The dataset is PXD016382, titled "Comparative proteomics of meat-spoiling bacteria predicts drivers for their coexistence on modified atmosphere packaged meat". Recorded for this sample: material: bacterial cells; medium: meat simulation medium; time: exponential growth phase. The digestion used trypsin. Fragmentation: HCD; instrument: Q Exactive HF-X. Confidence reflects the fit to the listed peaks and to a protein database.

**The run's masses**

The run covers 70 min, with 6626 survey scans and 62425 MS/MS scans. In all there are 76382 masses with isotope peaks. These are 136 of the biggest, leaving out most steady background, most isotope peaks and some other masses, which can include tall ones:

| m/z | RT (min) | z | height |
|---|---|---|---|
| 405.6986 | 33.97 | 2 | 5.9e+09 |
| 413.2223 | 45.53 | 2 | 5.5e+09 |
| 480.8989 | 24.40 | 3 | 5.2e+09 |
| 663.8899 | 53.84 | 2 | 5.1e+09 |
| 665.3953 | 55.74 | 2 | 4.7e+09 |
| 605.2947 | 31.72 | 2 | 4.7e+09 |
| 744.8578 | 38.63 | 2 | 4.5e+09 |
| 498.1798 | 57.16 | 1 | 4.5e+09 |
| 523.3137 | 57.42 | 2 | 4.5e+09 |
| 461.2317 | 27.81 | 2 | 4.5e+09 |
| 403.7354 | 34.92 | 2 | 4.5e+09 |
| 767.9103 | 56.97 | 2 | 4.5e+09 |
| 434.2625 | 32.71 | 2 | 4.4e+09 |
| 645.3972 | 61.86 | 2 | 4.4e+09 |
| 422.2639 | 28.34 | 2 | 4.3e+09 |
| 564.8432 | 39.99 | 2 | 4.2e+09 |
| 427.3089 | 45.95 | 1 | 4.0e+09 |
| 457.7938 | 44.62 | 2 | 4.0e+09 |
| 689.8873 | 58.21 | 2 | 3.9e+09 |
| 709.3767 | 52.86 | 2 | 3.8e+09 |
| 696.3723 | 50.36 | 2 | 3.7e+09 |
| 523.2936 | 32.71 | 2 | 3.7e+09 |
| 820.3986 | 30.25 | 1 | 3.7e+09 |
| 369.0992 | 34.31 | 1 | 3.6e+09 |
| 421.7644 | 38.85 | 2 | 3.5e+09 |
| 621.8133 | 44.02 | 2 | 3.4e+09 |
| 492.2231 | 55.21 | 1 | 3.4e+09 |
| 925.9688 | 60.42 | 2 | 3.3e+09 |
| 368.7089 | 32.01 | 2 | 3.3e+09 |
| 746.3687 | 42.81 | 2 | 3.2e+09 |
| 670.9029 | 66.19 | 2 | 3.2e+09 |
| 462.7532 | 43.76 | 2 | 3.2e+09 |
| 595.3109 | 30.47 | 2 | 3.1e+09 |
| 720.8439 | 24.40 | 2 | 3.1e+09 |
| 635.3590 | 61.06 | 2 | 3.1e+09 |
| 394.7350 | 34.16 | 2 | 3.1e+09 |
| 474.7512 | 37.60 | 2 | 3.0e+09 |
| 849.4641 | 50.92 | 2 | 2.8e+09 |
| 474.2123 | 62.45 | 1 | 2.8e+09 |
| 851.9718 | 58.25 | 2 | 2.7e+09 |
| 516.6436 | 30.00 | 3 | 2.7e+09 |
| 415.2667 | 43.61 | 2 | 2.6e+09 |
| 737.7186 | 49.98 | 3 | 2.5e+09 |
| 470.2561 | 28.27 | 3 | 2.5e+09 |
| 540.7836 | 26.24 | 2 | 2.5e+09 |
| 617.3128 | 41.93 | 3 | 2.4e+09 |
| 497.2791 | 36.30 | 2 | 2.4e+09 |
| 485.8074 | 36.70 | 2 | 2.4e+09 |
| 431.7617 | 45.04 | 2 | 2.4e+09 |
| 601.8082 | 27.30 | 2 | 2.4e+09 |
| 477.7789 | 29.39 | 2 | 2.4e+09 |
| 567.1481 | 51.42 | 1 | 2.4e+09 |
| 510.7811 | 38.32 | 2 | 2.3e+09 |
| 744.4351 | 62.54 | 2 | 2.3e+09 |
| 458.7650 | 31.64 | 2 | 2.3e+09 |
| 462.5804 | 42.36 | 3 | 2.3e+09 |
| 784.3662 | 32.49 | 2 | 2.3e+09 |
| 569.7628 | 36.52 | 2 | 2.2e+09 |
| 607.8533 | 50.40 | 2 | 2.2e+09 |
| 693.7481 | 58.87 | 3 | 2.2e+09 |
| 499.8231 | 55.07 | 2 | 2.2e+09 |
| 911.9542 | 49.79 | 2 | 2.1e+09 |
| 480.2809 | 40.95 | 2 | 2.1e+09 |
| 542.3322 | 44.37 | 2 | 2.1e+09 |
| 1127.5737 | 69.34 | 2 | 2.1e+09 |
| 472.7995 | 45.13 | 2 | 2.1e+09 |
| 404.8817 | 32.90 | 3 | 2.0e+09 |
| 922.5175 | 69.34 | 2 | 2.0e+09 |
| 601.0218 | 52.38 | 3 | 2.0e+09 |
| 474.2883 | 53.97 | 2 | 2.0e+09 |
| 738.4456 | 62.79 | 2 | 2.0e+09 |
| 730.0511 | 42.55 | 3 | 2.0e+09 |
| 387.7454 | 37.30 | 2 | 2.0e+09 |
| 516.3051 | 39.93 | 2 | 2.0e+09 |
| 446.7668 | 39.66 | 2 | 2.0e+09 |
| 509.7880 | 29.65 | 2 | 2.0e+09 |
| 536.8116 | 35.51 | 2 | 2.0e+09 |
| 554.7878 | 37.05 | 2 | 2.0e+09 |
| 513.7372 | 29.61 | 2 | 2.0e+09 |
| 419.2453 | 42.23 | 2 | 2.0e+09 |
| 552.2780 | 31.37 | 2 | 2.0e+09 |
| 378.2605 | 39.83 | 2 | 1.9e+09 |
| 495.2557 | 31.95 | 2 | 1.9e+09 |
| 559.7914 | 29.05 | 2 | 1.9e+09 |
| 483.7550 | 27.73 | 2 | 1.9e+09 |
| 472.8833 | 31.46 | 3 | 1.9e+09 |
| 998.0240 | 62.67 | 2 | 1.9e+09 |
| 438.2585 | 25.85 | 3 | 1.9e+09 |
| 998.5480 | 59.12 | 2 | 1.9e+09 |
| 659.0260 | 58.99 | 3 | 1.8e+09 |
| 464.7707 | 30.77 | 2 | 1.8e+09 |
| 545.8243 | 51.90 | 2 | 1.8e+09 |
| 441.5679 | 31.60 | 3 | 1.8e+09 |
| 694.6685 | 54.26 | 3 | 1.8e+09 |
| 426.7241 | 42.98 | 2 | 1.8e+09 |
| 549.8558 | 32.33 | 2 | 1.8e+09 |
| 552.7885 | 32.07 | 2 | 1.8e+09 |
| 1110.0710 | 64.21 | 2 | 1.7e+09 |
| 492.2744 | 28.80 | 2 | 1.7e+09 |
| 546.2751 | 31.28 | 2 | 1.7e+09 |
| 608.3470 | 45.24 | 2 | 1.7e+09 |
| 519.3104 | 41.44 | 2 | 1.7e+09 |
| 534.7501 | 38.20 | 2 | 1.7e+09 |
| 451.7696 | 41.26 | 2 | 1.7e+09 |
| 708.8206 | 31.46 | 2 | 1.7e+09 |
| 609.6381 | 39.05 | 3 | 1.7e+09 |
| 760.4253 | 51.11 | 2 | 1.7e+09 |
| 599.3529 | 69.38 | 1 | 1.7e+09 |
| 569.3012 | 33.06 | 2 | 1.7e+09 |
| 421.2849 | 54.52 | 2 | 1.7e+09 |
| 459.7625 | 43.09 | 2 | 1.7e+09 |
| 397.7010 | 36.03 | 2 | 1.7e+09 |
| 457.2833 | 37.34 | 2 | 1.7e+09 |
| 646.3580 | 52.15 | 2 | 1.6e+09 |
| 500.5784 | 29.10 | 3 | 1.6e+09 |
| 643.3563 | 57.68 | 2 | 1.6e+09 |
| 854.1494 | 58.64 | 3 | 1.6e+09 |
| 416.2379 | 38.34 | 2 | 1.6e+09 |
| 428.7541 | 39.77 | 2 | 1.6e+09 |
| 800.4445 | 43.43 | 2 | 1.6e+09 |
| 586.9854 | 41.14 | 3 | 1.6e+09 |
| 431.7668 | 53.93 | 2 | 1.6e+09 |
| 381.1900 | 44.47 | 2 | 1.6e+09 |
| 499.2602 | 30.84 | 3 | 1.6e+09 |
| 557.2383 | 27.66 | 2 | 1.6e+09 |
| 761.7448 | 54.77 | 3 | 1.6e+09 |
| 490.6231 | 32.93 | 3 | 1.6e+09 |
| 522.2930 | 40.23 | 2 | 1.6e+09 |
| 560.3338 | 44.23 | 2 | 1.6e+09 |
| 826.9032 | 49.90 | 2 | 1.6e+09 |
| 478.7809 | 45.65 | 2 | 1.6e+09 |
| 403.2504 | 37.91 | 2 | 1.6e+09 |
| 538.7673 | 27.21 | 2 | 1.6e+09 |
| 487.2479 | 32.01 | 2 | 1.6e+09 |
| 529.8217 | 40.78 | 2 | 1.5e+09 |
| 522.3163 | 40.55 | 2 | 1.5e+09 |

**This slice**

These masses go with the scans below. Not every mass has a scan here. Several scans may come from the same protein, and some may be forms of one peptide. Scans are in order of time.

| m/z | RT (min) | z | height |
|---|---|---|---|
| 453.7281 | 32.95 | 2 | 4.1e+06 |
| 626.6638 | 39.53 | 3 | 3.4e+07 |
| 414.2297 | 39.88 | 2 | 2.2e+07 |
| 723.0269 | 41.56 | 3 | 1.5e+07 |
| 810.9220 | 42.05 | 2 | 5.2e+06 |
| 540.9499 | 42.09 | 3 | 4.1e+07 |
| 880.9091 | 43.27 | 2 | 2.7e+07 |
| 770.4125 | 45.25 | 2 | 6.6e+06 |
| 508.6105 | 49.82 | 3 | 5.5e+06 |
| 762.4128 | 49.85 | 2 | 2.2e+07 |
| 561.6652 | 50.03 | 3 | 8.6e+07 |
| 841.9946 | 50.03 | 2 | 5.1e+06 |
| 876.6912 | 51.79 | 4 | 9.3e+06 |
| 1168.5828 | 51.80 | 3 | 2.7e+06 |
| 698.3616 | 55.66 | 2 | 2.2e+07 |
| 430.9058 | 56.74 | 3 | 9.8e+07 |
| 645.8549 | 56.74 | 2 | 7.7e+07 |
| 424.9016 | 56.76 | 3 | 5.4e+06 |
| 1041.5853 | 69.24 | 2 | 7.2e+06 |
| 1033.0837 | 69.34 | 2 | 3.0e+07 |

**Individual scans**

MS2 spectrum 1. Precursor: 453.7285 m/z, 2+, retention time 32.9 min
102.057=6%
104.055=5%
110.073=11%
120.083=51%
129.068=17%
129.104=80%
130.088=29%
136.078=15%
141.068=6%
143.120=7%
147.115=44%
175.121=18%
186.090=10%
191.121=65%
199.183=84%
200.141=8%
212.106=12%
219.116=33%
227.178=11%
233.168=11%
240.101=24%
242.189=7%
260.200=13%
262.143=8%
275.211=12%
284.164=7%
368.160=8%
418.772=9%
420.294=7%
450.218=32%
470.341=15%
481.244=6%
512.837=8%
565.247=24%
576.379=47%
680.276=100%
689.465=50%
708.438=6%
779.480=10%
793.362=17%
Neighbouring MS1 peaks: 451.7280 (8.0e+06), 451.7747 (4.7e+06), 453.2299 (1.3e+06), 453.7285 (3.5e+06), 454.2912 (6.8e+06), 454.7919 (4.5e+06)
Identified fragments: 102.057 is imm E, 129.104 is y1-18, 130.088 is y1-17, 147.115 is y1, 199.183 is a2, 227.178 is b2, 262.143 is y2, 565.247 is y5, 680.276 is y6, 793.362 is y7
Assignment: LLDSSEDK
ID confidence: probable

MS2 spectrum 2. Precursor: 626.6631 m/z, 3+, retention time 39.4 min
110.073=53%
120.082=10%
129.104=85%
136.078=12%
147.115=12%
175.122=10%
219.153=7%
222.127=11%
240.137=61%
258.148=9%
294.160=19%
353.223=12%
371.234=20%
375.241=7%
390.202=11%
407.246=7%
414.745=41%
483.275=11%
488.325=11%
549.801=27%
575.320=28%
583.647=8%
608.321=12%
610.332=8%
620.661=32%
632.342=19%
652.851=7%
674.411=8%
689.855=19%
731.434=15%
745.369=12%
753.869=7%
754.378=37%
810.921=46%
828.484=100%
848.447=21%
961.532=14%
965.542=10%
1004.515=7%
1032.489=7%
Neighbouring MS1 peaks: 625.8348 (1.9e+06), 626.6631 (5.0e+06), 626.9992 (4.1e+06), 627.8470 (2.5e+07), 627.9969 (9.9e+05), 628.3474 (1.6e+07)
Identified fragments: 110.073 is imm H, 175.122 is y1, 240.137 is b2-18, 258.148 is b2, 353.223 is b3-18, 371.234 is b3, 375.241 is y3, 414.745 is y7(2+), 483.275 is y8(2+), 488.325 is y4, 575.320 is y10(2+), 583.647 is y15(3+), 620.661 is p-18(3+), 632.342 is y11(2+), 674.411 is y5, 689.855 is y12(2+), 731.434 is y6, 745.369 is y13-18(2+), 754.378 is y13(2+), 810.921 is y14(2+), 828.484 is y7, 965.542 is y8, 1032.489 is b9-18
Assignment: EKIEDNPSHPGWLVTR
ID confidence: secure

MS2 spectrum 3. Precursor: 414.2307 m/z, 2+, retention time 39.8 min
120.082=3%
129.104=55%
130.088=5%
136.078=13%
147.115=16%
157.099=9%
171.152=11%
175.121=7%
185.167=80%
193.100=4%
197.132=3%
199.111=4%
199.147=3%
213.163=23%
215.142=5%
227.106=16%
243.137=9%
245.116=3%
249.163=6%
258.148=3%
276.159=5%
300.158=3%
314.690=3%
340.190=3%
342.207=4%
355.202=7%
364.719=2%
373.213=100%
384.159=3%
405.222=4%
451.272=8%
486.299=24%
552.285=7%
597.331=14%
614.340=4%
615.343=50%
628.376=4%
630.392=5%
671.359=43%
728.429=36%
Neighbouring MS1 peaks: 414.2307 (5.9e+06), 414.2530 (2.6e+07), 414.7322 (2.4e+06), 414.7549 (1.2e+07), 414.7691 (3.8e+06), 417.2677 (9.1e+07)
Identified fragments: 129.104 is a2, 136.078 is imm Y, 157.099 is b2, 175.121 is y1, 384.159 is int(GYY), 405.222 is p-18(2+), 451.272 is y3, 614.340 is y4, 671.359 is y5
Assignment: GVGYYLR
ID confidence: probable
Apparently also in the isolation window: VLELPEK/2 at m/z 414.25, with 147.115 is y1, 213.163 is b2, 276.159 is y2, 342.207 is b3, 373.213 is y3, 486.299 is y4, 615.343 is y5, 728.429 is y6

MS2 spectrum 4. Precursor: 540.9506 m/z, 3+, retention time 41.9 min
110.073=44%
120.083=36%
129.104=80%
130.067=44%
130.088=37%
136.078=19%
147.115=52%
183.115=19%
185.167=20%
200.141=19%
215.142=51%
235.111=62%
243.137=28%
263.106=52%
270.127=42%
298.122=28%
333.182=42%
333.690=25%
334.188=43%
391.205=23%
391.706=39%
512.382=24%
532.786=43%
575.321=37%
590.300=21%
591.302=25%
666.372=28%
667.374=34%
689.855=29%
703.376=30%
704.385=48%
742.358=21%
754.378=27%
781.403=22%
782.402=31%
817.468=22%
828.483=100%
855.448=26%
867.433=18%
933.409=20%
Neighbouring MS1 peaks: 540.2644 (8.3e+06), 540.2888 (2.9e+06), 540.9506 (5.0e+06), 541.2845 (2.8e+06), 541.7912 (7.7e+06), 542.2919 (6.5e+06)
Relative to scan 2, the neutral mass is about 257.14 Da lighter. Recurring here: that scan's y7, y10(2+), y12(2+) and y13(2+).
Identified fragments: 110.073 is imm H, 215.142 is a2, 243.137 is b2, 575.321 is y10(2+), 689.855 is y12(2+), 754.378 is y13(2+), 828.483 is y7
Assignment: IEDNPSHPGWLVTR
ID confidence: probable

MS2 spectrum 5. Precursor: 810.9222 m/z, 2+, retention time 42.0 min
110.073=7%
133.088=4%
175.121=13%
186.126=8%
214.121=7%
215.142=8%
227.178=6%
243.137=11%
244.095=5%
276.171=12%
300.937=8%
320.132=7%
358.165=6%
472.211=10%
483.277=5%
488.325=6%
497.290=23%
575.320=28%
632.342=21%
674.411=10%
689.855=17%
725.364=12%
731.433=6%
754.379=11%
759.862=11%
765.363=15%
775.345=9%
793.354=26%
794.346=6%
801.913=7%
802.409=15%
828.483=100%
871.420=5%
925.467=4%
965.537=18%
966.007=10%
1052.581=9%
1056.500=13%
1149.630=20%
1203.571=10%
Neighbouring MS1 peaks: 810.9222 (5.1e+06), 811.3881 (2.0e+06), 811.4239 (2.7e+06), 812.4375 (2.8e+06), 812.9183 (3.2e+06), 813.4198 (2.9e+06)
Same neutral mass as scan 4, in a different charge state and at about the same time. The peaks in common include scan 4's b2, y7, y10(2+), y12(2+) and y13(2+).
Identified fragments: 110.073 is imm H, 175.121 is y1, 215.142 is a2, 243.137 is b2, 276.171 is y2, 358.165 is b3, 472.211 is b4, 483.277 is y8(2+), 488.325 is y4, 575.320 is y10(2+), 632.342 is y11(2+), 674.411 is y5, 689.855 is y12(2+), 731.433 is y6, 754.379 is y13(2+), 765.363 is a7, 775.345 is b7-18, 793.354 is b7, 801.913 is p-18(2+), 802.409 is p-17(2+), 828.483 is y7, 965.537 is y8, 1052.581 is y9, 1149.630 is y10
Assignment: IEDNPSHPGWLVTR
ID confidence: secure
Apparently also in the isolation window: TAM[Oxidation]VFGQMNEPPGAR/2 at m/z 811.39, with 320.132 is b3, 497.290 is y5, 871.420 is y8, 1056.500 is y10, 1203.571 is y11

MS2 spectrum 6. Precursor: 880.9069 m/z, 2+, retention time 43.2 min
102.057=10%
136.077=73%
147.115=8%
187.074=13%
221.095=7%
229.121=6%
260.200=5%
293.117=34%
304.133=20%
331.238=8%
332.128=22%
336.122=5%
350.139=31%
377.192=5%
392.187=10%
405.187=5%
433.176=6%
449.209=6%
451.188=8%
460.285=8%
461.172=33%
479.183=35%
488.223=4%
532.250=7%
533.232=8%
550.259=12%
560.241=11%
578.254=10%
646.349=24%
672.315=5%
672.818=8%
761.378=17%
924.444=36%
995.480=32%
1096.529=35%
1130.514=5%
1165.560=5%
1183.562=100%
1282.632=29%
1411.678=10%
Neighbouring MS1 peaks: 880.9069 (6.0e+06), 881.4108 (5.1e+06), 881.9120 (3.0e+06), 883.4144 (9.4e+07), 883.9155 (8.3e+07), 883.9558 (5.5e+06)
Identified fragments: 102.057 is a1, 136.077 is imm Y, 147.115 is y1, 187.074 is b2, 221.095 is int(GY), 229.121 is int(EV), 260.200 is y2, 293.117 is int(YE), 331.238 is y3, 332.128 is b3-18, 336.122 is int(YDG), 350.139 is b3, 392.187 is int(YEV), 449.209 is int(GYEV), 451.188 is a4, 460.285 is y4, 461.172 is b4-18, 479.183 is b4, 550.259 is a5, 560.241 is b5-18, 578.254 is b5, 646.349 is y6, 761.378 is y7, 924.444 is y8, 995.480 is y9, 1096.529 is y10, 1165.560 is y11-18, 1183.562 is y11, 1282.632 is y12, 1411.678 is y13
Assignment: EGYEVSTAYDGEEALK
ID confidence: secure

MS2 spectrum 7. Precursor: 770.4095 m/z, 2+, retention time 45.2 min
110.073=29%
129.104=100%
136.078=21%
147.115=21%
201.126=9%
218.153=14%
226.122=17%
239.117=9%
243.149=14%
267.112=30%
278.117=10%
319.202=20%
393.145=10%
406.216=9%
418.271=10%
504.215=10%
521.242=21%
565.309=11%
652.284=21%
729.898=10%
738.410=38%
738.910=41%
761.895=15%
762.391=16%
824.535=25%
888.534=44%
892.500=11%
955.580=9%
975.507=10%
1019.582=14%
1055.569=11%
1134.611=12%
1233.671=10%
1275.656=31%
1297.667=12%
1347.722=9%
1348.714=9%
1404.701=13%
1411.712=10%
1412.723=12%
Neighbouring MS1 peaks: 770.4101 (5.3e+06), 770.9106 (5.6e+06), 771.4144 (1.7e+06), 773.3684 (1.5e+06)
Identified fragments: 129.104 is y1-18, 136.078 is imm Y, 147.115 is y1, 201.126 is y2-17, 218.153 is y2, 226.122 is b2-17, 243.149 is b2, 278.117 is int(NY), 319.202 is y3, 393.145 is int(NYD), 406.216 is b3, 418.271 is y4, 504.215 is b4-17, 521.242 is b4, 565.309 is y5, 652.284 is b5, 738.410 is p-64(2+), 738.910 is p-64(2+) iso1, 761.895 is p-17(2+), 762.391 is p-17(2+) iso1, 824.535 is y8-64, 888.534 is y8, 955.580 is y9-64, 975.507 is b8, 1019.582 is y9, 1134.611 is y10, 1233.671 is y11-64, 1297.667 is y11, 1347.722 is y12-64, 1348.714 is y12-64 iso1, 1411.712 is y12, 1412.723 is y12 iso1
Assignment: KNYDMPIIM[Oxidation]VTAK
ID confidence: secure

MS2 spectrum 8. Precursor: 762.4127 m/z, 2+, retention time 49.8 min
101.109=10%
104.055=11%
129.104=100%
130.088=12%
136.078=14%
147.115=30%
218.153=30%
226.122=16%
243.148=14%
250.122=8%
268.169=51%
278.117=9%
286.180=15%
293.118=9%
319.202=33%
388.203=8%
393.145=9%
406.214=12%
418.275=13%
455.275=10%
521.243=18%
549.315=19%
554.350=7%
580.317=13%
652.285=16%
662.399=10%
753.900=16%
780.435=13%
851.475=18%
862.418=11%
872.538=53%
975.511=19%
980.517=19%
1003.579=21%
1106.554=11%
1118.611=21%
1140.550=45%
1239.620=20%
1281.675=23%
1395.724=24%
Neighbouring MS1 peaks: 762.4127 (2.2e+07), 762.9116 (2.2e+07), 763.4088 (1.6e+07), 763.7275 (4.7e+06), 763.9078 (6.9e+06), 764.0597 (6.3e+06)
Compared with scan 7, this peptide measures about 15.99 Da lighter. Shared peaks include that scan's b3, b4, b5, b8, y1, y2, y3 and y4. Shifted by that mass: scan 7's y5 to 549.315, y8 to 872.538, y9 to 1003.579, y10 to 1118.611, y11 to 1281.675.
Identified fragments: 101.109 is a1, 104.055 is imm M, 129.104 is y1-18, 130.088 is y1-17, 136.078 is imm Y, 147.115 is y1, 218.153 is y2, 226.122 is b2-17, 243.148 is b2, 250.122 is int(NY-28), 278.117 is int(NY), 319.202 is y3, 388.203 is b3-18, 393.145 is int(NYD), 406.214 is b3, 418.275 is y4, 455.275 is int(MPII), 521.243 is b4, 549.315 is y5, 652.285 is b5, 662.399 is y6, 753.900 is p-17(2+), 862.418 is b7, 872.538 is y8, 975.511 is b8, 1003.579 is y9, 1106.554 is b9, 1118.611 is y10, 1281.675 is y11, 1395.724 is y12
Assignment: KNYDMPIIMVTAK
ID confidence: secure
Apparently also in the isolation window: ATIVC[Carbamidomethyl]EASLSQFAK/2 at m/z 762.90, with 286.180 is b3, 580.317 is y5, 780.435 is y7, 851.475 is y8, 980.517 is y9, 1140.550 is y10, 1239.620 is y11

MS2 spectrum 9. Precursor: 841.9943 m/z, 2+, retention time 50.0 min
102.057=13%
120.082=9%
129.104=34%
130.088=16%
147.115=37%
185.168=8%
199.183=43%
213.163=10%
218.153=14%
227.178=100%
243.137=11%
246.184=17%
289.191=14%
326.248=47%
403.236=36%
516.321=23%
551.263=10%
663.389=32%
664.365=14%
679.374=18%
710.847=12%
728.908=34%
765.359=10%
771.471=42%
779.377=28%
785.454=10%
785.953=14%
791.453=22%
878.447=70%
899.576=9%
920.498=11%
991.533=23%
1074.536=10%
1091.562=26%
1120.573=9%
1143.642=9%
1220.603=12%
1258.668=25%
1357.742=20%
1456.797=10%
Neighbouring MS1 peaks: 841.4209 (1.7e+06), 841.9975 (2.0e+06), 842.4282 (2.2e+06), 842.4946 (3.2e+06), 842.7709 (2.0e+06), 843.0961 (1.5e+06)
Identified fragments: 102.057 is imm E, 129.104 is y1-18, 130.088 is y1-17, 147.115 is y1, 185.168 is int(LV-28), 199.183 is a2, 213.163 is int(LV), 227.178 is b2, 246.184 is y2, 326.248 is b3, 679.374 is y12(2+), 728.908 is y13(2+), 771.471 is y7, 785.454 is y14(2+), 785.953 is y14(2+) iso1, 899.576 is y8, 1143.642 is y10, 1258.668 is y11, 1357.742 is y12, 1456.797 is y13
Assignment: ILVVDDEKPISDIVK
ID confidence: secure

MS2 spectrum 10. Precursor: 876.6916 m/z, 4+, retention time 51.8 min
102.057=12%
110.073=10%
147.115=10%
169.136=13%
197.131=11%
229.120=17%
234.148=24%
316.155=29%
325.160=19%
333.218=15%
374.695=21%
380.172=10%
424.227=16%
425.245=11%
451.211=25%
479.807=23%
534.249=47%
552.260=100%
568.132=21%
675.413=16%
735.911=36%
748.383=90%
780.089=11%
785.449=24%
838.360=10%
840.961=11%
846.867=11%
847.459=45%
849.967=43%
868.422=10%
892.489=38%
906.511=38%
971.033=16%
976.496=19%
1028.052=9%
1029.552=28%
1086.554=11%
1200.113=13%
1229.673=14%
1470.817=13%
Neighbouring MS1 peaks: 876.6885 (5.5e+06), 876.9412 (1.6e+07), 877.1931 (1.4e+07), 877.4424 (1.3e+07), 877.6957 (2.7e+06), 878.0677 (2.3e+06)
Identified fragments: 102.057 is imm E, 110.073 is imm H, 147.115 is y1, 169.136 is int(PV-28), 197.131 is int(PV), 229.120 is int(VE), 234.148 is y2, 316.155 is b7-18(2+), 325.160 is b7(2+), 333.218 is y3, 374.695 is b8(2+), 380.172 is b4, 424.227 is b9(2+), 425.245 is int(PVVE), 451.211 is b5, 534.249 is b6-18, 552.260 is b6, 735.911 is y14(2+), 748.383 is b8, 785.449 is y15(2+), 838.360 is b16-17(2+), 840.961 is y16-18(2+), 846.867 is b16(2+), 847.459 is b9, 849.967 is y16(2+), 892.489 is y8, 906.511 is y17(2+), 971.033 is y18(2+), 976.496 is b10, 1028.052 is y19(2+), 1029.552 is y9, 1200.113 is y22(2+), 1229.673 is y11, 1470.817 is y14
Assignment: HGNAATPVVEEDDNNEIEVGALTVHPDAYIVSK
ID confidence: secure

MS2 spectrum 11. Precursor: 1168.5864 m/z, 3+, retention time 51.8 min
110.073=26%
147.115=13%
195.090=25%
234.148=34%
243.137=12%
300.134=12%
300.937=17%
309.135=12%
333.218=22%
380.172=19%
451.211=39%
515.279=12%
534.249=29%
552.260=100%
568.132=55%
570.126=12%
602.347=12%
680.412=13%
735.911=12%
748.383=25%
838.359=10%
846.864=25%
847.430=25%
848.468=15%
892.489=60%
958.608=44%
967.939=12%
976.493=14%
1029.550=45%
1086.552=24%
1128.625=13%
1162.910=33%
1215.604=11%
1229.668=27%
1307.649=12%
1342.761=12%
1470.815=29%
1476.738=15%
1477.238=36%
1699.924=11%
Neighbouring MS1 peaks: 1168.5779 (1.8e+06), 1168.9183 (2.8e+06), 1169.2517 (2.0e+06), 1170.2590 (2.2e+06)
The same neutral mass as scan 10, at another charge and at about the same time. Shared peaks include that scan's y1, y2, y3, y8, y9, y11, y14 and y14(2+).
Identified fragments: 110.073 is imm H, 147.115 is y1, 195.090 is b2, 234.148 is y2, 243.137 is int(EI), 309.135 is b3, 333.218 is y3, 380.172 is b4, 451.211 is b5, 515.279 is y9(2+), 534.249 is b6-18, 552.260 is b6, 680.412 is y6, 735.911 is y14(2+), 748.383 is b8, 838.359 is b16-17(2+), 846.864 is b16(2+), 892.489 is y8, 967.939 is b18(2+), 976.493 is b10, 1029.550 is y9, 1128.625 is y10, 1162.910 is p-17(3+), 1229.668 is y11, 1342.761 is y12, 1470.815 is y14, 1476.738 is y27(2+), 1477.238 is y27(2+) iso1
Assignment: HGNAATPVVEEDDNNEIEVGALTVHPDAYIVSK
ID confidence: secure

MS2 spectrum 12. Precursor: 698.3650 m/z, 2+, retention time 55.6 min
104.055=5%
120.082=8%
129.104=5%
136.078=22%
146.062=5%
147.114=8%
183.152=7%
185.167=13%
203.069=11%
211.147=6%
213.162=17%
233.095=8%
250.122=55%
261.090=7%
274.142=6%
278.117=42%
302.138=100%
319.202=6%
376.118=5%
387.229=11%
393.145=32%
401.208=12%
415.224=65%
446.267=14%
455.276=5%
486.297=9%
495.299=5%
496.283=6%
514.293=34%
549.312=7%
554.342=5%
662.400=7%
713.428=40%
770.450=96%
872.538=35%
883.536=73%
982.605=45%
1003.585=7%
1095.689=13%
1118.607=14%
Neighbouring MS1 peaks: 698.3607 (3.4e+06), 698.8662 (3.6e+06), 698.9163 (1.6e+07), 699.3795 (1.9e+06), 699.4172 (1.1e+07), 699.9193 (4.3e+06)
Compared with scan 8, the neutral mass is about 128.10 Da lighter. Recurring here: that scan's y1, y3, y5, y6, y8, y9 and y10. Moved by the same mass: that scan's b3 to 278.117 (b2 here), b4 to 393.145 (b3 here).
Identified fragments: 104.055 is imm M, 129.104 is y1-18, 136.078 is imm Y, 147.114 is y1, 250.122 is a2, 261.090 is b2-17, 278.117 is b2, 319.202 is y3, 376.118 is b3-17, 393.145 is b3, 455.276 is int(MPII), 549.312 is y5, 554.342 is int(PIIMV), 662.400 is y6, 872.538 is y8, 1003.585 is y9, 1118.607 is y10
Assignment: NYDMPIIMVTAK
ID confidence: secure
Apparently also in the isolation window: SDVIVIGPGLGLEK/2 at m/z 698.92, with 203.069 is b2, 302.138 is b3, 415.224 is b4, 446.267 is y4, 514.293 is b5, 713.428 is y7, 770.450 is y8, 883.536 is y9, 982.605 is y10, 1095.689 is y11

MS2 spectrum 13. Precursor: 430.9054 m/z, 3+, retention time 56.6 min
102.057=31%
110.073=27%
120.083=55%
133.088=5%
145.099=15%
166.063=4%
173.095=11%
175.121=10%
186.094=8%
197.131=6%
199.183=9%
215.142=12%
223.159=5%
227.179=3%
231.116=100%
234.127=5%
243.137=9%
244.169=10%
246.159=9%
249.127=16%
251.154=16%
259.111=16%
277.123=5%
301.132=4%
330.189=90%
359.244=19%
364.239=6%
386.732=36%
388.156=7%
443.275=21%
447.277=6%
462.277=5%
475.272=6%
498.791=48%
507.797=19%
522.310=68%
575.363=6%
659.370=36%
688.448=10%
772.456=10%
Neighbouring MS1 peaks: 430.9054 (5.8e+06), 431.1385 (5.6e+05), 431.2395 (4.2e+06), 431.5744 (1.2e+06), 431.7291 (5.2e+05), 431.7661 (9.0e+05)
Identified fragments: 102.057 is a1, 110.073 is imm H, 120.083 is imm F, 175.121 is y1, 199.183 is int(LL-28), 215.142 is int(EL-28), 223.159 is int(LH-28), 227.179 is int(LL), 243.137 is int(EL), 246.159 is y2, 249.127 is a2, 251.154 is int(LH), 259.111 is b2-18, 277.123 is b2, 301.132 is int(HY), 330.189 is y5(2+), 359.244 is y3, 364.239 is int(LLH), 386.732 is y6(2+), 388.156 is b3-18, 443.275 is y7(2+), 498.791 is y8-18(2+), 507.797 is y8(2+), 522.310 is y4, 659.370 is y5, 772.456 is y6
Assignment: EFELLHYLAR
ID confidence: secure

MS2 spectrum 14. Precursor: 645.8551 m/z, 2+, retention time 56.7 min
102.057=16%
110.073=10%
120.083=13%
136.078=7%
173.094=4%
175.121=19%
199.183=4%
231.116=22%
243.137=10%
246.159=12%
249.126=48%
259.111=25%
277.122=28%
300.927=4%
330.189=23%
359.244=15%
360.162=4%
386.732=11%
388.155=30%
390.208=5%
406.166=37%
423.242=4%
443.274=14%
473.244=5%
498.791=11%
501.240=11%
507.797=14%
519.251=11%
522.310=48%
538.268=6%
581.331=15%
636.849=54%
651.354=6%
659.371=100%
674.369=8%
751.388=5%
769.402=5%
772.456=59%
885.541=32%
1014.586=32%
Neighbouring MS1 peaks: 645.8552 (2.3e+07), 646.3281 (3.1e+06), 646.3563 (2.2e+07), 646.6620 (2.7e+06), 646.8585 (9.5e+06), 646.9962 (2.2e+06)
Same neutral mass as scan 13, at another charge and at about the same time. The peaks in common include scan 13's y3, y4, y5, y5(2+), y6, y6(2+), y7(2+) and y8(2+).
Identified fragments: 102.057 is a1, 110.073 is imm H, 120.083 is imm F, 136.078 is imm Y, 175.121 is y1, 243.137 is int(EL), 246.159 is y2, 249.126 is a2, 259.111 is b2-18, 277.122 is b2, 330.189 is y5(2+), 359.244 is y3, 386.732 is y6(2+), 388.155 is b3-18, 390.208 is int(FEL), 406.166 is b3, 443.274 is y7(2+), 498.791 is y8-18(2+), 501.240 is b4-18, 507.797 is y8(2+), 519.251 is b4, 522.310 is y4, 581.331 is y9(2+), 636.849 is p-18(2+), 659.371 is y5, 751.388 is b6-18, 769.402 is b6, 772.456 is y6, 885.541 is y7, 1014.586 is y8
Assignment: EFELLHYLAR
ID confidence: secure

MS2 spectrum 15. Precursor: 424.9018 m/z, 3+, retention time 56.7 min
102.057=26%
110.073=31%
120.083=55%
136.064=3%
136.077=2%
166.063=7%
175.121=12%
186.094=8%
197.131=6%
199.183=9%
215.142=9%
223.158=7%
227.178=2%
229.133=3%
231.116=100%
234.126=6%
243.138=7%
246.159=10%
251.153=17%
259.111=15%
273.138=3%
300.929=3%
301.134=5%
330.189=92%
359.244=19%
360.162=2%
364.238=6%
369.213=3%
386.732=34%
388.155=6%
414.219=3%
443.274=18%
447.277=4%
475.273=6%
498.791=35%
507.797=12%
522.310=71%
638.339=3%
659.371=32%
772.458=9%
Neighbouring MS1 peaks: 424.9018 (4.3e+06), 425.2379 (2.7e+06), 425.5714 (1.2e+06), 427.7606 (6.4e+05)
Against scan 13, this peptide measures about 18.01 Da lighter. Shared peaks include scan 13's y2, y3, y4, y5, y5(2+), y6, y6(2+) and y7(2+). Shifted by that mass, divided by the ion's charge: scan 13's y8(2+) to 498.791.
Identified fragments: 102.057 is a1, 110.073 is imm H, 120.083 is imm F, 136.077 is imm Y, 175.121 is y1, 199.183 is int(LL-28), 223.158 is int(LH-28), 227.178 is int(LL), 229.133 is y2-17, 246.159 is y2, 251.153 is int(LH), 259.111 is b2-18, 273.138 is int(HY-28), 301.134 is int(HY), 330.189 is y5(2+), 359.244 is y3, 360.162 is a3, 364.238 is int(LLH), 386.732 is y6(2+), 388.155 is b3, 414.219 is int(LHY), 443.274 is y7(2+), 475.273 is int(E[Dehydrated]LLH), 498.791 is y8(2+), 522.310 is y4, 659.371 is y5, 772.458 is y6
Assignment: EFE[Dehydrated]LLHYLAR
ID confidence: uncertain
Also possible: E[Dehydrated]FELLHYLAR [outside chance]
Too few site-determining ions to place the modification firmly.

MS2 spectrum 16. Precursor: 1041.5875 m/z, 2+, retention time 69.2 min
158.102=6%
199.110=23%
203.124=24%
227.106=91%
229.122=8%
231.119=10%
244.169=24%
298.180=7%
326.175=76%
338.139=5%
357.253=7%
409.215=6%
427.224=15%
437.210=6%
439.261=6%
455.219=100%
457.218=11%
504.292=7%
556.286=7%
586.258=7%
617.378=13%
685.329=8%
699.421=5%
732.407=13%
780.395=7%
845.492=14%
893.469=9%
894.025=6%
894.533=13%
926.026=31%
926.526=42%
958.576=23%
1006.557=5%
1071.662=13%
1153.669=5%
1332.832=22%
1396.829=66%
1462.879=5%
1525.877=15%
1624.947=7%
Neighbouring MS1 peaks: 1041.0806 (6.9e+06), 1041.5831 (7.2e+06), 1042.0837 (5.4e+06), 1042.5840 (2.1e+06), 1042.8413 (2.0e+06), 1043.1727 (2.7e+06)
Identified fragments: 203.124 is a2, 231.119 is b2, 244.169 is y2, 326.175 is int(VPE), 357.253 is y3, 439.261 is int(PDLI), 455.219 is int(PEVE), 457.218 is b4, 504.292 is y4, 556.286 is b5, 617.378 is y5, 685.329 is b6, 732.407 is y6, 845.492 is y7, 894.025 is y16-64(2+), 894.533 is y16-64(2+) iso1, 926.026 is y16(2+), 926.526 is y16(2+) iso1, 958.576 is y8, 1071.662 is y9, 1332.832 is y12-64, 1396.829 is y12, 1525.877 is y13, 1624.947 is y14
Assignment: MVPEVEPDLIILDLM[Oxidation]LPK with an M+1 precursor
ID confidence: secure

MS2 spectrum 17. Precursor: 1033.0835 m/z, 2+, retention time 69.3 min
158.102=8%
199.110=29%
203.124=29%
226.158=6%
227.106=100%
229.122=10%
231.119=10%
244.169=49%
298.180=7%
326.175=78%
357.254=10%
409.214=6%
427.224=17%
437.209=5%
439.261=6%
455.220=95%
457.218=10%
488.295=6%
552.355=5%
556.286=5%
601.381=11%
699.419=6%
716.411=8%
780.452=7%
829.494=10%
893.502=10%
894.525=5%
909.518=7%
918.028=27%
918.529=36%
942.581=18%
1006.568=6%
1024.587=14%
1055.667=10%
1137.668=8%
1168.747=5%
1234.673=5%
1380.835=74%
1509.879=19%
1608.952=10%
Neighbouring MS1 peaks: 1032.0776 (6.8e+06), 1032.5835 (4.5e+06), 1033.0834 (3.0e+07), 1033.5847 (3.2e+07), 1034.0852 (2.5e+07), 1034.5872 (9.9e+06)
Identified fragments: 199.110 is int(PE-28), 203.124 is a2, 226.158 is y2-18, 227.106 is int(PE), 229.122 is int(EV), 231.119 is b2, 244.169 is y2, 326.175 is int(VPE), 357.254 is y3, 439.261 is int(PDLI), 455.220 is int(PEVE), 457.218 is b4, 488.295 is y4, 556.286 is b5, 601.381 is y5, 716.411 is y6, 829.494 is y7, 909.518 is y16-17(2+), 918.028 is y16(2+), 918.529 is y16(2+) iso1, 942.581 is y8, 1055.667 is y9, 1168.747 is y10, 1380.835 is y12, 1509.879 is y13, 1608.952 is y14
Assignment: MVPEVEPDLIILDLMLPK
ID confidence: secure

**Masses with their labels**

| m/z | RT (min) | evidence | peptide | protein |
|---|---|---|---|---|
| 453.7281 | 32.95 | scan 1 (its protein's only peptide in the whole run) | LLDSSEDK | DUF5105 domain-containing protein (A0AAW9JYI2) (rests on one peptide) |
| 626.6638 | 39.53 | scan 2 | EKIEDNPSHPGWLVTR | yycF |
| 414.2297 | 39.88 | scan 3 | GVGYYLR | yycF |
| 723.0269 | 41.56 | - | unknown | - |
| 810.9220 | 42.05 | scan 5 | IEDNPSHPGWLVTR | yycF |
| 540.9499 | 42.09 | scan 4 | IEDNPSHPGWLVTR | yycF |
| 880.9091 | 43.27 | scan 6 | EGYEVSTAYDGEEALK | yycF |
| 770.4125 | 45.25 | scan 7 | KNYDMPIIM[Oxidation]VTAK | yycF |
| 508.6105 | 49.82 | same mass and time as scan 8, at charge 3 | KNYDMPIIMVTAK | yycF |
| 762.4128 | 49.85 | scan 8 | KNYDMPIIMVTAK | yycF |
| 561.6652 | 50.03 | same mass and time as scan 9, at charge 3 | ILVVDDEKPISDIVK | yycF |
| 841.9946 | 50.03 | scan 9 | ILVVDDEKPISDIVK | yycF |
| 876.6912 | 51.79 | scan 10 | HGNAATPVVEEDDNNEIEVGALTVHPDAYIVSK | yycF |
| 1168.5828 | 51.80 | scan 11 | HGNAATPVVEEDDNNEIEVGALTVHPDAYIVSK | yycF |
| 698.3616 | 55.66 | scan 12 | NYDMPIIMVTAK | yycF |
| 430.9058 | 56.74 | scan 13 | EFELLHYLAR | yycF |
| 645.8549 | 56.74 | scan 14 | EFELLHYLAR | yycF |
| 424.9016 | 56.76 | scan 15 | EFE[Dehydrated]LLHYLAR (site uncertain) | yycF |
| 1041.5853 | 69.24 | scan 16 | MVPEVEPDLIILDLM[Oxidation]LPK with an M+1 precursor | yycF |
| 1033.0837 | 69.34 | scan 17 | MVPEVEPDLIILDLMLPK | yycF |

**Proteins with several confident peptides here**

- Scans 2, 3, 4, 5, 6, 7, 8, 9, 10, 11, 12, 13, 14, 15, 16 and 17: 10 peptides of Transcriptional regulatory protein WalR (yycF, A0AAW9JW43). These scans cover residues 4-18, 24-57, 69-81, 119-151, 162-171, 207-222 and 224-230 of its 235 residues.